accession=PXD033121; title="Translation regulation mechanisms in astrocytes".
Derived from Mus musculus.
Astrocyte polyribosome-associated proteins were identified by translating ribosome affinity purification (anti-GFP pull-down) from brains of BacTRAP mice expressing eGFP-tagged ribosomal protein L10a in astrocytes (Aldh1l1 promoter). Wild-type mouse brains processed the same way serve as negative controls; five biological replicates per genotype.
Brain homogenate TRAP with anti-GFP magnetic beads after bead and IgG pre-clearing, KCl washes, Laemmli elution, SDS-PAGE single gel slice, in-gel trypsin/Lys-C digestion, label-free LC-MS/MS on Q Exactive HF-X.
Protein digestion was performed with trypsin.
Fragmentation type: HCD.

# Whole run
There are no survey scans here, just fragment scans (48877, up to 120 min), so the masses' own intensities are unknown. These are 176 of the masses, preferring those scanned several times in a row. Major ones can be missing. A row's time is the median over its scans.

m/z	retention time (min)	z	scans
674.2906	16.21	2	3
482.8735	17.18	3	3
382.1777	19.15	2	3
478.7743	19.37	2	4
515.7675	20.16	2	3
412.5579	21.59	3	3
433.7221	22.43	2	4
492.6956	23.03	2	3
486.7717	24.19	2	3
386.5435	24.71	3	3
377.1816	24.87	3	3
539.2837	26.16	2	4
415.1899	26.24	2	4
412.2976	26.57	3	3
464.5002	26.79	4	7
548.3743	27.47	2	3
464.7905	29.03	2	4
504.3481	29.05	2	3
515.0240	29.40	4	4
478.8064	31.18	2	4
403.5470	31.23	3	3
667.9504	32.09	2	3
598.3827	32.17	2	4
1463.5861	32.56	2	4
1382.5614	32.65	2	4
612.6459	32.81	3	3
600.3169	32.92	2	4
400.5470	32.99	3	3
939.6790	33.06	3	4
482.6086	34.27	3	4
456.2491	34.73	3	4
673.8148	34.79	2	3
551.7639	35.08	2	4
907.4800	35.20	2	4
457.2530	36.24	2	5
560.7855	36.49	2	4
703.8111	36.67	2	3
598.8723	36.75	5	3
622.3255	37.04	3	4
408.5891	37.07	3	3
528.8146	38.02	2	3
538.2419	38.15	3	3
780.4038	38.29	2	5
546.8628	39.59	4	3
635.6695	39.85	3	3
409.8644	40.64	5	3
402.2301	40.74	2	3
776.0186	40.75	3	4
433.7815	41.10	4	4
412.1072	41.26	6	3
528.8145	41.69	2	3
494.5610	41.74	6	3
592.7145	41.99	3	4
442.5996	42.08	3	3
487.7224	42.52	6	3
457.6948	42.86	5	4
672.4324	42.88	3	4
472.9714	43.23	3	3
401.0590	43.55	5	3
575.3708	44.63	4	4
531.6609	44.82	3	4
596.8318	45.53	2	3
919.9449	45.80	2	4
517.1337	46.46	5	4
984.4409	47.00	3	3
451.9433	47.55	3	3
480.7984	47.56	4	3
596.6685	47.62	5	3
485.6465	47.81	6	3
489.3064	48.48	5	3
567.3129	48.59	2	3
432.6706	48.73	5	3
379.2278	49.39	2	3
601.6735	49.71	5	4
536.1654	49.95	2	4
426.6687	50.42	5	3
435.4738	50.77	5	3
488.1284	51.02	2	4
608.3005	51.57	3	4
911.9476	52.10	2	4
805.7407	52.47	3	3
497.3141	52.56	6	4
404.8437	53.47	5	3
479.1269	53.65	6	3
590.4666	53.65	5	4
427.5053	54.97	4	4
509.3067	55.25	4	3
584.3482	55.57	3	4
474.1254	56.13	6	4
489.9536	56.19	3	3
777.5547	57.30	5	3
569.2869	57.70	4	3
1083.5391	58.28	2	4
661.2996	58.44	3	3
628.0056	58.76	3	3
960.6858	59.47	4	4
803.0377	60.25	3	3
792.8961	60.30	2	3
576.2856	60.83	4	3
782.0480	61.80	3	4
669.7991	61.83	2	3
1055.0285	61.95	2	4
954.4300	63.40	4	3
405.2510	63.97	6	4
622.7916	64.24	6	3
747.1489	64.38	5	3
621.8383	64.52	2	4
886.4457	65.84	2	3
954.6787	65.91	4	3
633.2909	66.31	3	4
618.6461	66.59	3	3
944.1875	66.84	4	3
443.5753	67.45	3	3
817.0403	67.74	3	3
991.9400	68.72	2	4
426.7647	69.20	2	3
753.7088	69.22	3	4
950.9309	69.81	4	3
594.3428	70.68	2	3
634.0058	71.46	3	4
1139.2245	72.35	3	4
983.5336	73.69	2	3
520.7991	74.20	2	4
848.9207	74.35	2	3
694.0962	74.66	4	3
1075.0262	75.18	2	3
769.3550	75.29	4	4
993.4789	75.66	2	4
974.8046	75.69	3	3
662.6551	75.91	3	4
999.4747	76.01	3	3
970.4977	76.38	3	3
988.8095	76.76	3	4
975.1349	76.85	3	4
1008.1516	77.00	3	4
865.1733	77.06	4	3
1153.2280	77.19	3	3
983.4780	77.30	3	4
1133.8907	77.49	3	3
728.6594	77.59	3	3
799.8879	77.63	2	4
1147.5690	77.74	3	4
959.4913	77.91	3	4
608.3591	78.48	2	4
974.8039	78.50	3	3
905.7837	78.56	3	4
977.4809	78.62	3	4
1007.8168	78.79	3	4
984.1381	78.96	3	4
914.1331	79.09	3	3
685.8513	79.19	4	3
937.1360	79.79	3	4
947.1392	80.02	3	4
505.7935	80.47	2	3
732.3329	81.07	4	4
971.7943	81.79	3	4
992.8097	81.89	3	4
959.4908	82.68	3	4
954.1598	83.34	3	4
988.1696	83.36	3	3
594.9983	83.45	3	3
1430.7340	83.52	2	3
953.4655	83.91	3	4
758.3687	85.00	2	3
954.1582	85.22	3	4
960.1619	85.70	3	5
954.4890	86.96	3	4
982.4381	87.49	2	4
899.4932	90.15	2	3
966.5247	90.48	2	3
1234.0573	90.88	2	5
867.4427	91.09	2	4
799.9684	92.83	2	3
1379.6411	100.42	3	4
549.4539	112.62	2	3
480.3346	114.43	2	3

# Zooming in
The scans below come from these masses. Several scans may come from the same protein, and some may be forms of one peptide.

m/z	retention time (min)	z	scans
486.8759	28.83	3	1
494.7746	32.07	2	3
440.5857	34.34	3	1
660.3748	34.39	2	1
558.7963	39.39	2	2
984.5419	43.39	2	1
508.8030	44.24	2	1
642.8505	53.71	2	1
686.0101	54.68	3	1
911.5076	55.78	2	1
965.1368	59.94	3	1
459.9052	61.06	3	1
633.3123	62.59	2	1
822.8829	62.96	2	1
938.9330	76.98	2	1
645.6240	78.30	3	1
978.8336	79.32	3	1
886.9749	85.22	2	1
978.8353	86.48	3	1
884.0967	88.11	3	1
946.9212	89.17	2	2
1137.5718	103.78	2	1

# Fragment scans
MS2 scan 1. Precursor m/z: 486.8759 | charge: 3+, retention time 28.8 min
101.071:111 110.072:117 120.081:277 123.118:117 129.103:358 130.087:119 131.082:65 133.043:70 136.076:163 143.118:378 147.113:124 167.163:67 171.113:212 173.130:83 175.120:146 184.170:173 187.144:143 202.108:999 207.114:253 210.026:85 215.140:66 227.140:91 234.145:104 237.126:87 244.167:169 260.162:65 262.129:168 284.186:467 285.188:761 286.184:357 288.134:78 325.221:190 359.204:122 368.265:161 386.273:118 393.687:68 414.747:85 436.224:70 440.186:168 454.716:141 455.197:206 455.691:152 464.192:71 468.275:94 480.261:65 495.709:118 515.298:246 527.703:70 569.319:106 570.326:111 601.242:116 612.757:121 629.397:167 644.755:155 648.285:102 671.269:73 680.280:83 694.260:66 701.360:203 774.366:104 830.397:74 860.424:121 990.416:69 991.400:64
Likeliest peptide: VASFC(cam)DHM(ox)FNSK [99%]
Protein: Complement C1q subcomponent subunit C (C1qc, Q02105)
Matched peaks: 110.072: Imm-H | 120.081: Imm-F | 129.103: y1-H2O | 130.087: y1-NH3 | 133.043: Imm-C(cam) | 143.118: a2 | 147.113: y1 | 171.113: b2 | 234.145: y2 | 495.709: y8-CH4SO++ | 527.703: y8++ | 601.242: y9++ | 612.757: y10-CH4SO++ | 644.755: y10++ | 671.269: y11-H2O++ | 680.280: b6 | 990.416: y8-CH4SO

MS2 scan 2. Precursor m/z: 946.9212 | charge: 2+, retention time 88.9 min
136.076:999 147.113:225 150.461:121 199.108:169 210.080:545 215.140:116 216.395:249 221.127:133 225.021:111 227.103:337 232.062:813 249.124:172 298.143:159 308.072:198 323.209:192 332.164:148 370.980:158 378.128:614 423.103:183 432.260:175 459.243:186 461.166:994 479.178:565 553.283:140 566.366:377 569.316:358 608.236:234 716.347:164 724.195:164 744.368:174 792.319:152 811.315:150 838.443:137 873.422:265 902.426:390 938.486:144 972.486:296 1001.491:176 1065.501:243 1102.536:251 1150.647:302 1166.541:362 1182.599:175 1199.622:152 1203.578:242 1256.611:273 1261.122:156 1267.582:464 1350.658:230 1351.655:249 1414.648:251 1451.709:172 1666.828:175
Likeliest peptide: ASGYSFTNYWM(ox)HWVK [70%]
Protein: a variant or close relative of Monoclonal 11D8 anti-human butyrylcholinesterase (BChE) heavy chain (A0A0M4KM70), if the peptide is right
Matched peaks: 136.076: Imm-Y | 147.113: y1 | 432.260: y3 | 569.316: y4 | 716.347: y5 | 811.315: b8-NH3 | 902.426: y6 | 1001.491: y7-CH4SO | 1065.501: y7

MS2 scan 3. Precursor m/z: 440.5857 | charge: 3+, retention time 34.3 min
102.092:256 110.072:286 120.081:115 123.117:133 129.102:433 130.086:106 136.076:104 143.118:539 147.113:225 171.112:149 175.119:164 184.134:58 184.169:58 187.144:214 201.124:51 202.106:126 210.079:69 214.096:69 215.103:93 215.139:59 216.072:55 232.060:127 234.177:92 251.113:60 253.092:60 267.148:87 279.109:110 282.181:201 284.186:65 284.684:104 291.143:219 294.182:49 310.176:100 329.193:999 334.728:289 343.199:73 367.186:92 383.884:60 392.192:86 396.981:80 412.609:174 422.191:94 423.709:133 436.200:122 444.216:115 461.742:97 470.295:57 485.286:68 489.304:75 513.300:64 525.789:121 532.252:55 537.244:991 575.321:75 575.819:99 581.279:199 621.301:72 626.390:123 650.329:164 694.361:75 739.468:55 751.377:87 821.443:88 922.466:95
Likeliest peptide: GIVKDIIHDPGR [99%]
Protein: Large ribosomal subunit protein uL2 (Rpl8, P62918)
Matched peaks: 110.072: Imm-H | 143.118: a2 | 171.112: b2 | 175.119: y1 | 291.143: y5++ | 329.193: y3 | 343.199: internal-VKD | 383.884: y10+++ | 444.216: y4 | 461.742: y8++ | 470.295: internal-KDII | 513.300: b5 | 525.789: y9++ | 575.321: y10++ | 575.819: y10++ M+1 | 581.279: y5 | 626.390: b6 | 694.361: y6 | 739.468: b7 | 922.466: y8

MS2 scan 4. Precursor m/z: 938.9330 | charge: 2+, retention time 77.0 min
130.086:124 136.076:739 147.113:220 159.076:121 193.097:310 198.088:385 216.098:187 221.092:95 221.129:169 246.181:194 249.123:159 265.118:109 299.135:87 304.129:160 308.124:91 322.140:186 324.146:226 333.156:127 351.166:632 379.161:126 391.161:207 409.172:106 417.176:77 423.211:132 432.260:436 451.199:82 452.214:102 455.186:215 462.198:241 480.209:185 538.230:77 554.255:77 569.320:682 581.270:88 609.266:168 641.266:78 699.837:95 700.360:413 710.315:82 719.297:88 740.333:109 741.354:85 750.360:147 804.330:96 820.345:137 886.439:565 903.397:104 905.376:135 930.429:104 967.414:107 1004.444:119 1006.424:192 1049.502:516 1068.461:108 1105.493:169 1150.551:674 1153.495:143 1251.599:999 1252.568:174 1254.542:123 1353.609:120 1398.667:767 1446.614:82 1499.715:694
Likeliest peptide: ASGYSFTNYWMHWVK [80%]; or ASGYTFPSYWM(ox)HWVK selected as M+1 [5%]
Protein: a variant or close relative of Monoclonal 11D8 anti-human butyrylcholinesterase (BChE) heavy chain (A0A0M4KM70), if the peptide is right
Matched peaks (first sequence): 130.086: y1-NH3 | 136.076: Imm-Y | 147.113: y1 | 159.076: b2 | 198.088: b3-H2O | 216.098: b3 | 246.181: y2 | 308.124: internal-SGY | 351.166: a4 | 379.161: b4 | 423.211: internal-HWV | 432.260: y3 | 455.186: internal-WMH | 554.255: internal-MHWV | 569.320: y4 | 641.266: internal-WMHW | 700.360: y5 | 886.439: y6 | 1049.502: y7

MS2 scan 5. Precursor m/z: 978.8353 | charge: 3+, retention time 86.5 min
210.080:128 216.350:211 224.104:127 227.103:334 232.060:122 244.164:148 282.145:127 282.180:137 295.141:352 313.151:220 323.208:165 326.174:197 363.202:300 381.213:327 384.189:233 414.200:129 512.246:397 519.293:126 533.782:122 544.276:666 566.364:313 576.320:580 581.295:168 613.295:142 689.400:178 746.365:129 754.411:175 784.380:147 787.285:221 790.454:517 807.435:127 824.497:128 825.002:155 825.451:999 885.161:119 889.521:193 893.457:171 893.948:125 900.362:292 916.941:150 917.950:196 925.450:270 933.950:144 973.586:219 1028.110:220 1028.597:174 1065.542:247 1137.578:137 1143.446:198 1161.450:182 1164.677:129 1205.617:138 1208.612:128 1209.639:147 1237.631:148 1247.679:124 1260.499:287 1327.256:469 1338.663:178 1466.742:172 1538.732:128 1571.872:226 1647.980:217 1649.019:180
Likeliest peptide: unknown

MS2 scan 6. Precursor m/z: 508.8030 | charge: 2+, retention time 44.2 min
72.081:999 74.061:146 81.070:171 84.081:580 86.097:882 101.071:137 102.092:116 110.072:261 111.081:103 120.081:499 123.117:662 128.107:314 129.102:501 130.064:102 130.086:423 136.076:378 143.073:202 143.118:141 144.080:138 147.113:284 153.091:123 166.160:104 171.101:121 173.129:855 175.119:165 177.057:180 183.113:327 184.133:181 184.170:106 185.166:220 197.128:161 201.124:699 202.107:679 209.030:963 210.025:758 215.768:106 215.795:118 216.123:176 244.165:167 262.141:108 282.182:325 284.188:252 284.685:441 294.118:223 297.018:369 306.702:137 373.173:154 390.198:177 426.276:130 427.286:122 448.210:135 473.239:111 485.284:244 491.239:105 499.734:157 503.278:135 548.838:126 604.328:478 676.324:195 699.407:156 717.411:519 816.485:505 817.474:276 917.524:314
Likeliest peptide: VTVLTLQDK [99%]
Protein: SUMO-activating enzyme subunit 2 (Uba2, Q9Z1F9)
Matched peaks: 72.081: Imm-V | 74.061: Imm-T | 84.081: Imm-K-NH3 | 86.097: Imm-L/I | 101.071: Imm-Q | 129.102: y1-H2O | 130.086: y1-NH3 | 147.113: y1 | 173.129: a2 | 183.113: b2-H2O | 201.124: b2 | 262.141: y2 | 282.182: b3-H2O | 373.173: y3-NH3 | 390.198: y3 | 503.278: y4 | 604.328: y5 | 699.407: y6-H2O | 717.411: y6 | 816.485: y7 | 917.524: y8

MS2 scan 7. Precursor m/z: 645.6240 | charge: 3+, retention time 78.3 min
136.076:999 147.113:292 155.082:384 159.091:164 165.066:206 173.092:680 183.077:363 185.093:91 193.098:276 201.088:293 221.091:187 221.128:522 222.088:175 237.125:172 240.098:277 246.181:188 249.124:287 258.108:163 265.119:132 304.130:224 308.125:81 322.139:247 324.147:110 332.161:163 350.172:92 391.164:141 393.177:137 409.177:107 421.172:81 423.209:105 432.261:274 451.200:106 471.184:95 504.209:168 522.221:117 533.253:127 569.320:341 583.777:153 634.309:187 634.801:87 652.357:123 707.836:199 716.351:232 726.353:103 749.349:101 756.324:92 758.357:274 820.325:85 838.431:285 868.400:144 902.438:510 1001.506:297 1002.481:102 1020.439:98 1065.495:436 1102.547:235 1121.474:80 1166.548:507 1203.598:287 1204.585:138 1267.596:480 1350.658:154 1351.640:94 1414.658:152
Likeliest peptide: (ac)-ASGYSFTNYWM(ox)HWVK [90%]
Protein: a variant or close relative of Monoclonal 11D8 anti-human butyrylcholinesterase (BChE) heavy chain (A0A0M4KM70)
Matched peaks: 136.076: Imm-Y | 147.113: y1 | 159.091: Imm-W | 173.092: a2 | 183.077: b2-H2O | 193.098: internal-GY-CO | 201.088: b2 | 221.091: internal-GY | 221.128: internal-FT-CO | 240.098: b3-H2O | 246.181: y2 | 249.124: internal-FT | 258.108: b3 | 308.125: internal-SGY | 324.147: internal-HW | 350.172: y5-NH3++ | 393.177: a4 | 421.172: b4 | 432.261: y3 | 471.184: internal-WM(ox)H | 533.253: y7++ | 569.320: y4 | 652.357: y5-CH4SO | 716.351: y5 | 756.324: b7 | 838.431: y6-CH4SO | 902.438: y6 | 1001.506: y7-CH4SO | 1065.495: y7

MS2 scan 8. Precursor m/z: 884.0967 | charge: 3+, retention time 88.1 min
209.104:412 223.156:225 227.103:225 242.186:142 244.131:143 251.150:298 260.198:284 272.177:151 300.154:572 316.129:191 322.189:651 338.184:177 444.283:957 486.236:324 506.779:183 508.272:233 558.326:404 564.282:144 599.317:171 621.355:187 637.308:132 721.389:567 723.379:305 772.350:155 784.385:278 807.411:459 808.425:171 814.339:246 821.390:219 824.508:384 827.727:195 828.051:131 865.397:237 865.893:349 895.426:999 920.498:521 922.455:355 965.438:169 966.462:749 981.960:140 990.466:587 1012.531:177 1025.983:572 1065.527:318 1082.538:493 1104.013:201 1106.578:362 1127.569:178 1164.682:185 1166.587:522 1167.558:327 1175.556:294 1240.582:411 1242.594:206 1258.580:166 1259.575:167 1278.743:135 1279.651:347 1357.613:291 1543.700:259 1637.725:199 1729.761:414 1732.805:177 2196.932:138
Likeliest peptide: GLEWLAHIWWDDDKRYNPALK + an aluminium ion in place of three protons (+23.958 Da) (site open) [40%]
Protein: Anti-human Fc gamma receptor III 3G8 gamma heavy chain variable region (Q811U5), if the peptide is right
Matched peaks: 242.186: y2-H2O | 260.198: y2 | 300.154: b3 | 322.189: internal-LAH | 486.236: b4 | 599.317: b5 | 784.385: y18+++ | 807.411: b7 | 865.893: y13++ | 920.498: b8 | 981.960: y15-H2O++ | 1106.578: b9 | 1167.558: y18-NH3++ | 1240.582: y19++

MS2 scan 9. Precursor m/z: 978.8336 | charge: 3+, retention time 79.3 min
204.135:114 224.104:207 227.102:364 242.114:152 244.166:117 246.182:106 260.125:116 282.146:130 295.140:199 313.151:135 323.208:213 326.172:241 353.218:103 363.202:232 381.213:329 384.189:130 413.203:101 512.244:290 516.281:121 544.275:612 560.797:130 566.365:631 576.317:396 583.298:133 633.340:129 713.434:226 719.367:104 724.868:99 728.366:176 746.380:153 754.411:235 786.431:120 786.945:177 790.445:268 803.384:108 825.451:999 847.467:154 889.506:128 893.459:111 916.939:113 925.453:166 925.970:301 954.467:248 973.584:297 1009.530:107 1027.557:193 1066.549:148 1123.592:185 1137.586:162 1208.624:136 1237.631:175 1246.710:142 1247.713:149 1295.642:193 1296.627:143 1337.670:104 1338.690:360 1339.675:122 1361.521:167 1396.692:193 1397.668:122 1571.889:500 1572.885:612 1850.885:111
Likeliest peptide: unassigned

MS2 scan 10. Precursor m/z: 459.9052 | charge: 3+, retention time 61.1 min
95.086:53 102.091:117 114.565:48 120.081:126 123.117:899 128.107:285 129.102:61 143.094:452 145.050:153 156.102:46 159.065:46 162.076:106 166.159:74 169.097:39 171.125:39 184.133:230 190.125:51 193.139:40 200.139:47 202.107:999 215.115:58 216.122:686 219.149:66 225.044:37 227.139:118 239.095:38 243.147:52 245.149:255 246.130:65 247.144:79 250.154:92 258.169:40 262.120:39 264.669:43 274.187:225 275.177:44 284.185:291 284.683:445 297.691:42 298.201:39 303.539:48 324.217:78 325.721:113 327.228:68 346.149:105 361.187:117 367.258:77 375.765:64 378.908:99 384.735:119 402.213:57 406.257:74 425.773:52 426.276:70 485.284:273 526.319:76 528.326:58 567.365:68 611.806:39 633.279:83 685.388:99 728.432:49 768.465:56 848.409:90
Likeliest peptide: no peptide assigned

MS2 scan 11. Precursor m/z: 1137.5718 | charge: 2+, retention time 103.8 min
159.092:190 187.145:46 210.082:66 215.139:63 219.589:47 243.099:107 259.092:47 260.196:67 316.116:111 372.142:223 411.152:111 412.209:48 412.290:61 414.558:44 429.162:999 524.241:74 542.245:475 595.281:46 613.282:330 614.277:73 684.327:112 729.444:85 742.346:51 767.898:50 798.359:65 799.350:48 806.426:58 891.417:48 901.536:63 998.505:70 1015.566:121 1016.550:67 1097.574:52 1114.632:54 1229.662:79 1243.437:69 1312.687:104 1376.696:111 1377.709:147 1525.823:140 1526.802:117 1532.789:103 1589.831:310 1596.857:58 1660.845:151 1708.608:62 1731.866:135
Likeliest peptide: (carb)-AEEGIAAGGVM(ox)DVNTALQEVLK [70%]
Protein: Small ribosomal subunit protein eS12 (Rps12, P63323), if the peptide is right
Matched peaks: 260.196: y2 | 614.277: b6 | 729.444: y6 | 742.346: b8 | 799.350: b9 | 901.536: y8 | 1015.566: y9 | 1114.632: y10 | 1229.662: y11 | 1376.696: y12 | 1377.709: y12 M+1 | 1532.789: y14 | 1589.831: y15 | 1660.845: y16 | 1731.866: y17

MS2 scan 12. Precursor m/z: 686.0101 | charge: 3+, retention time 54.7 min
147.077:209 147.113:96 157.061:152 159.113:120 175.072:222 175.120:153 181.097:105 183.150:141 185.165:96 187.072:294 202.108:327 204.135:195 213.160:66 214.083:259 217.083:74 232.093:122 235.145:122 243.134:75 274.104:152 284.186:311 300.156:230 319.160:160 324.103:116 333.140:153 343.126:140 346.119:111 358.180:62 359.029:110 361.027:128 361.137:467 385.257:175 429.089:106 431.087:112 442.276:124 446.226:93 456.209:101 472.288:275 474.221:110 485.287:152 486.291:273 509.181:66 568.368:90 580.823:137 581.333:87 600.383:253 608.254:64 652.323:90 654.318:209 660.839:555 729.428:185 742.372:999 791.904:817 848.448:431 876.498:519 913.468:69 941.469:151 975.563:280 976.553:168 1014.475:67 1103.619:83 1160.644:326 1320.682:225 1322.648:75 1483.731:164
Likeliest peptide: SSGEIVYC(cam)GQVFEKSPLR [99%]
Protein: Large ribosomal subunit protein eL20 (Rpl18a, P62717)
Matched peaks: 147.077: a2 | 157.061: b2-H2O | 175.072: b2 | 175.120: y1 | 185.165: internal-IV-CO | 187.072: internal-GE | 213.160: internal-IV | 214.083: b3-H2O | 232.093: b3 | 243.134: internal-EI | 274.104: internal-SGE | 300.156: internal-GEI | 324.103: internal-YC(cam) | 333.140: a4 | 343.126: b4-H2O | 346.119: internal-C(cam)GQ | 361.137: b4 | 385.257: y3 | 446.226: a5 | 456.209: b5-H2O | 472.288: y4 | 474.221: b5 | 509.181: internal-YC(cam)GQ | 580.823: y10++ | 600.383: y5 | 652.323: y11-NH3++ | 660.839: y11++ | 729.428: y6 | 742.372: y12++ | 791.904: y13++ | 848.448: y14++ | 876.498: y7 | 941.469: b17++ | 975.563: y8 | 1103.619: y9 | 1160.644: y10 | 1320.682: y11 | 1483.731: y12

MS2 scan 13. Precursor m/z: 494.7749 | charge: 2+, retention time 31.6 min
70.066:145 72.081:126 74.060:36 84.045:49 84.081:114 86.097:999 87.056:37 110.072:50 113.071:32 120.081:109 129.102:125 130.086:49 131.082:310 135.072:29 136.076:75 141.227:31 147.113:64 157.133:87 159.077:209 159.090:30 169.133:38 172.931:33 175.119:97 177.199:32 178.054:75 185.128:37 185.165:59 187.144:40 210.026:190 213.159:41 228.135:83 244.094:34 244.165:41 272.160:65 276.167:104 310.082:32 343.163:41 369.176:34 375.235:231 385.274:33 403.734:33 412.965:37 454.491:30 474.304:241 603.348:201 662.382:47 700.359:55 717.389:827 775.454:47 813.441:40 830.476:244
Likeliest peptide: SAINEVVTR [99%]
Protein: Large ribosomal subunit protein eL31 (Rpl31, P62900)
Matched peaks: 72.081: Imm-V | 74.060: Imm-T | 84.045: Imm-E-H2O | 86.097: Imm-L/I | 87.056: Imm-N | 131.082: a2 | 157.133: internal-AI-CO | 159.077: b2 | 175.119: y1 | 185.128: internal-AI | 228.135: internal-IN | 244.094: internal-NE | 244.165: a3 | 272.160: b3 | 276.167: y2 | 343.163: internal-NEV | 369.176: b4-NH3 | 375.235: y3 | 474.304: y4 | 603.348: y5 | 700.359: y6-NH3 | 717.389: y6 | 813.441: y7-NH3 | 830.476: y7

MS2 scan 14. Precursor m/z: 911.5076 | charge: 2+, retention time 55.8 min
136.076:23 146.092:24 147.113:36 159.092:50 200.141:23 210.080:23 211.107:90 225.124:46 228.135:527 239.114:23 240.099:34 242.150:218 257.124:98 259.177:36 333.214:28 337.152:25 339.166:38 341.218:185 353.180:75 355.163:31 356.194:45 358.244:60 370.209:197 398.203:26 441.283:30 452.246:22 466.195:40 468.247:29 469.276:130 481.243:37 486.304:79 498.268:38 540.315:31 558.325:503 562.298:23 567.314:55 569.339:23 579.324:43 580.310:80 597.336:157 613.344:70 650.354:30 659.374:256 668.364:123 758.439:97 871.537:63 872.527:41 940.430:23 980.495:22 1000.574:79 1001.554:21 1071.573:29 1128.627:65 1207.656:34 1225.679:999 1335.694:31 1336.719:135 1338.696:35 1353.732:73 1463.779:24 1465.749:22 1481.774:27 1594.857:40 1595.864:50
Likeliest peptide: no reliable match

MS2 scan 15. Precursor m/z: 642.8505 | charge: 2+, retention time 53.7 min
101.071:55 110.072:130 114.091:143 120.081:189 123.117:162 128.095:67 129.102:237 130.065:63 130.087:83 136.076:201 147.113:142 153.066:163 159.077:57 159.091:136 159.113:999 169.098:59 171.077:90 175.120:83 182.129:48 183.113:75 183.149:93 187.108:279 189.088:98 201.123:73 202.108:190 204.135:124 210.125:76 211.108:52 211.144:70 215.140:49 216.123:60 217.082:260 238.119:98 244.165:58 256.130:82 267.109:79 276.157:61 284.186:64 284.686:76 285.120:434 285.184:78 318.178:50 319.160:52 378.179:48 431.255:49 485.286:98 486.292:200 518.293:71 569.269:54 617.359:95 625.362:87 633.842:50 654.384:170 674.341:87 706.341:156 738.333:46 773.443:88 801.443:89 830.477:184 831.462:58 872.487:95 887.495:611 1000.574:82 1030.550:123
Likeliest peptide: (ac)-AGNLGGGVVTIER [85%]
Protein: Large ribosomal subunit protein eL22 (Rpl22, P67984)
Matched peaks: 153.066: b2-H2O | 171.077: b2 | 175.120: y1 | 267.109: b3-H2O | 285.120: b3 | 518.293: y4 | 569.269: b7 | 617.359: y5 | 633.842: prec-H2O++ | 773.443: y7 | 830.477: y8 | 887.495: y9 | 1000.574: y10

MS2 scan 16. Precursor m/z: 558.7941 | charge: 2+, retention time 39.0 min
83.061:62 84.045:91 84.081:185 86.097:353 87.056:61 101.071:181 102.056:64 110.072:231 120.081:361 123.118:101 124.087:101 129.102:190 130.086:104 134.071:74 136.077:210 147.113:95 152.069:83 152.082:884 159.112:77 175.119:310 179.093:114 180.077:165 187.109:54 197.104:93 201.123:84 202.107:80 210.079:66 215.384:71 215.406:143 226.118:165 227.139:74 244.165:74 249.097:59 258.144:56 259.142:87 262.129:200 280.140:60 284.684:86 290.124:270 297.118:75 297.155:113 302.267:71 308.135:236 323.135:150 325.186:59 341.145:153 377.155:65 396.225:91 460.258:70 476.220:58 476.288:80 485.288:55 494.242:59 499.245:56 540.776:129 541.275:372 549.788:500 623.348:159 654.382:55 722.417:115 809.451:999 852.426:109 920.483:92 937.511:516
Likeliest peptide: (ac)-HQSVFTVTR [90%]
Protein: Complement C1q subcomponent subunit C (C1qc, Q02105)
Matched peaks: 84.045: Imm-Q-NH3 | 101.071: Imm-Q | 110.072: Imm-H | 120.081: Imm-F | 152.082: a1 | 159.112: internal-SV-CO | 175.119: y1 | 180.077: b1 | 187.109: internal-SV | 201.123: internal-TV | 259.142: y2-NH3 | 280.140: a2 | 290.124: b2-H2O | 308.135: b2 | 377.155: b3-H2O | 396.225: y7-H2O++ | 460.258: y8-H2O++ | 476.220: b4-H2O | 476.288: y4 | 494.242: b4 | 549.788: prec-H2O++ | 623.348: y5 | 722.417: y6 | 809.451: y7 | 920.483: y8-NH3 | 937.511: y8

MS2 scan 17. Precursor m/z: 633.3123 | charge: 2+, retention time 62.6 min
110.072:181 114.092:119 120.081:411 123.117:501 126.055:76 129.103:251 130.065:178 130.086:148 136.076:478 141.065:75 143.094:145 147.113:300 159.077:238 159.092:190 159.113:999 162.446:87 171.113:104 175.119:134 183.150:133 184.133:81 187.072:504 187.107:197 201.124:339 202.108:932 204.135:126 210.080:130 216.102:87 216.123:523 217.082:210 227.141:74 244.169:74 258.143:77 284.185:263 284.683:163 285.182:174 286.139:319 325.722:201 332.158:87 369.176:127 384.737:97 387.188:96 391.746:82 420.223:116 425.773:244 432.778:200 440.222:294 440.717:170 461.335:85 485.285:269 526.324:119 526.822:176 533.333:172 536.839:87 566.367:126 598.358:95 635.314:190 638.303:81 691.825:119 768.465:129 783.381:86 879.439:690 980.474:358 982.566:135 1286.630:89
Likeliest peptide: unassigned

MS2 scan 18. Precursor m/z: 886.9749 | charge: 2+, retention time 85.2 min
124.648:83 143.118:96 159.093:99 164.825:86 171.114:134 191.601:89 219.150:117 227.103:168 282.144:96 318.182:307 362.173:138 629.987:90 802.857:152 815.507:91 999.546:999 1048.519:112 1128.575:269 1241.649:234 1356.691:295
Likeliest peptide: AVFVDLEPTVIDE(cam)IR [20%]; or AVFVDLEPTVID(cam)EIR [20%]
Protein: Tubulin alpha-4A chain (Tuba4a, P68368), if the peptide is right
Matched peaks (first sequence): 143.118: a2 | 171.114: b2 | 227.103: internal-EP | 318.182: b3 | 362.173: internal-FVD | 999.546: y8 | 1128.575: y9 | 1241.649: y10 | 1356.691: y11

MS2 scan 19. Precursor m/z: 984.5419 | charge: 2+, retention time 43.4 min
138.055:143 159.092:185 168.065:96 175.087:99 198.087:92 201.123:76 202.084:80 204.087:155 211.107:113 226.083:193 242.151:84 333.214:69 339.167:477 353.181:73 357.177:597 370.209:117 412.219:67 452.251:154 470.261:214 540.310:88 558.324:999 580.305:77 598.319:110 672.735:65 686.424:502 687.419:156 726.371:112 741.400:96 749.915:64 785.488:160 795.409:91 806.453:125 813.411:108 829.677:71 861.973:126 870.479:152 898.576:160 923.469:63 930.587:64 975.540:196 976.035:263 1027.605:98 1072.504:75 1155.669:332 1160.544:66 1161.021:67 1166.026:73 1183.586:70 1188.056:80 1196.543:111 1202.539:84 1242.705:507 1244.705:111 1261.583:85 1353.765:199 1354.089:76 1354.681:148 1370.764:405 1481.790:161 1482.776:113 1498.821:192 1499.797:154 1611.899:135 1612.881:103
Likeliest peptide: EVQLQQSGAELVKPGASVK [99%]
Protein: a variant or close relative of Igh protein (Igh-VJ558, Q99KA4)
Matched peaks: 201.123: a2 | 211.107: b2-H2O | 242.151: internal-QL | 333.214: y3 | 339.167: b3-H2O | 357.177: b3 | 370.209: internal-QLQ | 412.219: internal-PGASV | 452.251: b4-H2O | 470.261: b4 | 540.310: y6-H2O | 558.324: y6 | 580.305: b5-H2O | 598.319: b5 | 686.424: y7 | 726.371: b6 | 741.400: y15-NH3++ | 749.915: y15++ | 785.488: y8 | 806.453: y16++ | 813.411: b7 | 861.973: y17-NH3++ | 870.479: y17++ | 898.576: y9 | 923.469: b9-H2O | 975.540: prec-H2O++ | 976.035: prec-NH3++ | 1027.605: y10 | 1155.669: y12 | 1183.586: b11 | 1242.705: y13 | 1370.764: y14 | 1481.790: y15-NH3 | 1498.821: y15 | 1611.899: y16

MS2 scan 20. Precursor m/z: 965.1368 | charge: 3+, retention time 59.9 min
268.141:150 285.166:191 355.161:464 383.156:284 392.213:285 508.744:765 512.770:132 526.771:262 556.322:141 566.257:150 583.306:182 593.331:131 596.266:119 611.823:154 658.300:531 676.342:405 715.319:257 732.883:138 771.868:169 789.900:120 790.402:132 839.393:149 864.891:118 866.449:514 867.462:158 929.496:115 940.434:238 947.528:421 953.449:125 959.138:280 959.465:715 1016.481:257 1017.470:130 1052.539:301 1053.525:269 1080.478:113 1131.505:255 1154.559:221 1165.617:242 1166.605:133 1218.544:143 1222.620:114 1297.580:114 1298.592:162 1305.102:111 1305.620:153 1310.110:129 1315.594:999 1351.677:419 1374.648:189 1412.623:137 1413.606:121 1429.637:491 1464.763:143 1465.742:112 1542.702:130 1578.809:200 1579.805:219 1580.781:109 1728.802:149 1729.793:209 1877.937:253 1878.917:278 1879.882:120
Likeliest peptide: QRPGQGLEWIGM(ox)IDPSDSETRLNQK + a sodium ion in place of a proton (+21.982 Da) (site open) [40%]
Protein: a variant or close relative of Monoclonal 11D8 anti-human butyrylcholinesterase (BChE) heavy chain (A0A0M4KM70), if the peptide is right
Matched peaks: 268.141: b2-NH3 | 285.166: b2 | 526.771: b9++ | 583.306: b10++ | 611.823: b11++ | 676.342: b12-H2O++ | 732.883: b13-H2O++ | 864.891: y15++ | 866.449: b8 | 959.138: prec-H2O+++ | 959.465: prec-NH3+++ | 1052.539: b9 | 1165.617: b10 | 1222.620: b11 | 1305.102: y23++ | 1310.110: b23++ | 1351.677: b12-H2O | 1374.648: y24-NH3++ | 1464.763: b13-H2O | 1465.742: b13-NH3 | 1728.802: y15 | 1729.793: y15 M+1

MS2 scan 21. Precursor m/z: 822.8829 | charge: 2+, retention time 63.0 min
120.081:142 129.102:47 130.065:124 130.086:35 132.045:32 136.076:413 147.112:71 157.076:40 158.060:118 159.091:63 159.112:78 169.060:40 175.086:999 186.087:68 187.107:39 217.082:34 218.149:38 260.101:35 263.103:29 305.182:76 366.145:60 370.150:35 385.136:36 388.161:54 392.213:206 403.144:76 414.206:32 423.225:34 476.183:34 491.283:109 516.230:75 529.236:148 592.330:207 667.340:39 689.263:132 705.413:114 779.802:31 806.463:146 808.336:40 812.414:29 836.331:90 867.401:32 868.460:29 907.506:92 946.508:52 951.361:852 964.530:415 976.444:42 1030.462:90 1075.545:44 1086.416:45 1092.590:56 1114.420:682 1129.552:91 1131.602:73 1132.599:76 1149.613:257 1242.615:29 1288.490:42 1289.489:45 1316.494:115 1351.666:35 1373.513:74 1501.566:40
Likeliest peptide: (ac)-SSGEIVYC(cam)GQVFEK [70%]
Protein: Large ribosomal subunit protein eL20 (Rpl18a, P62717), if the peptide is right
Matched peaks: 120.081: Imm-F | 129.102: y1-H2O | 130.086: y1-NH3 | 136.076: Imm-Y | 147.112: y1 | 217.082: b2 | 385.136: b4-H2O | 403.144: b4 | 423.225: y3 | 516.230: b5 | 867.401: y7 | 1030.462: y8 | 1242.615: y10

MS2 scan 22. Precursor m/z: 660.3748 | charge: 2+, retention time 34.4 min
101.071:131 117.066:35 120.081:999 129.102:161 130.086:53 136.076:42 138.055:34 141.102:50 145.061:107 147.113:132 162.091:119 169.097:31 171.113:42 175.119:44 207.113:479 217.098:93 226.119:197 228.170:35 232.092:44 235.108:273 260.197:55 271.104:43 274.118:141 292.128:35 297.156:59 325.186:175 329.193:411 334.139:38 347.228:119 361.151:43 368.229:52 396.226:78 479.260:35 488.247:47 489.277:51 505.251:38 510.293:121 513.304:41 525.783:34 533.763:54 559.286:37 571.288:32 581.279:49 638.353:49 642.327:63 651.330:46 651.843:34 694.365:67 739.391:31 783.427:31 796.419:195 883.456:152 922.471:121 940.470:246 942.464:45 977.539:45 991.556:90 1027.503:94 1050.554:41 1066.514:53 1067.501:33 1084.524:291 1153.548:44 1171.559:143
The same neutral mass as scan 3, at another charge and at about the same time. The peaks in common include that scan's b2, b5, y1, y3, y5, y6, y8 and y9++.
Likeliest peptide: GIVKDIIHDPGR [90%]
Protein: Large ribosomal subunit protein uL2 (Rpl8, P62918)
Matched peaks: 171.113: b2 | 175.119: y1 | 329.193: y3 | 513.304: b5 | 525.783: y9++ | 581.279: y5 | 694.365: y6 | 922.471: y8 | 991.556: b9 | 1050.554: y9

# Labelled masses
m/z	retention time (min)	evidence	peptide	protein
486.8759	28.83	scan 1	VASFC(cam)DHM(ox)FNSK	C1qc
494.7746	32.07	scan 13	SAINEVVTR	Rpl31
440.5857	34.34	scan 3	GIVKDIIHDPGR	Rpl8
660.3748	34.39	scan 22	GIVKDIIHDPGR	Rpl8
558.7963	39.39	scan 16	(ac)-HQSVFTVTR	C1qc
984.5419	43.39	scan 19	EVQLQQSGAELVKPGASVK	a variant or close relative of Igh-VJ558
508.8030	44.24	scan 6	VTVLTLQDK	Uba2
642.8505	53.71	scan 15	(ac)-AGNLGGGVVTIER	Rpl22
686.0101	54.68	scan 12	SSGEIVYC(cam)GQVFEKSPLR	Rpl18a
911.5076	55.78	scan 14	not assigned	-
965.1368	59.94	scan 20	QRPGQGLEWIGM(ox)IDPSDSETRLNQK and a sodium ion in place of a proton (+21.982 Da), position not fixed by the fragments (only a guess)	a variant or close relative of Monoclonal 11D8 anti-human butyrylcholinesterase (BChE) heavy chain (A0A0M4KM70), if the peptide is right
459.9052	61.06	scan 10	not assigned	-
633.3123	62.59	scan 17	not assigned	-
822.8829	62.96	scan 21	(ac)-SSGEIVYC(cam)GQVFEK (uncertain)	Rpl18a, if the peptide is right
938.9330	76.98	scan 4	ASGYSFTNYWMHWVK (uncertain)	a variant or close relative of Monoclonal 11D8 anti-human butyrylcholinesterase (BChE) heavy chain (A0A0M4KM70), if the peptide is right
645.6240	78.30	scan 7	(ac)-ASGYSFTNYWM(ox)HWVK	a variant or close relative of Monoclonal 11D8 anti-human butyrylcholinesterase (BChE) heavy chain (A0A0M4KM70)
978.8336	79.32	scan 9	not assigned	-
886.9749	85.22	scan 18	AVFVDLEPTVIDE(cam)IR (only a guess)	Tuba4a, if the peptide is right
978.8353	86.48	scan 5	not assigned	-
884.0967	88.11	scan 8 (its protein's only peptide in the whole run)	GLEWLAHIWWDDDKRYNPALK, carrying an aluminium ion in place of three protons (+23.958 Da) at an undetermined site (only a guess)	Anti-human Fc gamma receptor III 3G8 gamma heavy chain variable region (Q811U5), if the peptide is right (rests on one peptide)
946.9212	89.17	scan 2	ASGYSFTNYWM(ox)HWVK (uncertain)	a variant or close relative of Monoclonal 11D8 anti-human butyrylcholinesterase (BChE) heavy chain (A0A0M4KM70), if the peptide is right
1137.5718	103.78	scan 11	(carb)-AEEGIAAGGVM(ox)DVNTALQEVLK (uncertain)	Rps12, if the peptide is right

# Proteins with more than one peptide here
- Scans 1 and 16: 2 peptides of Complement C1q subcomponent subunit C (C1qc, Q02105). These scans cover residues 119-127 and 190-201 of its 246 residues.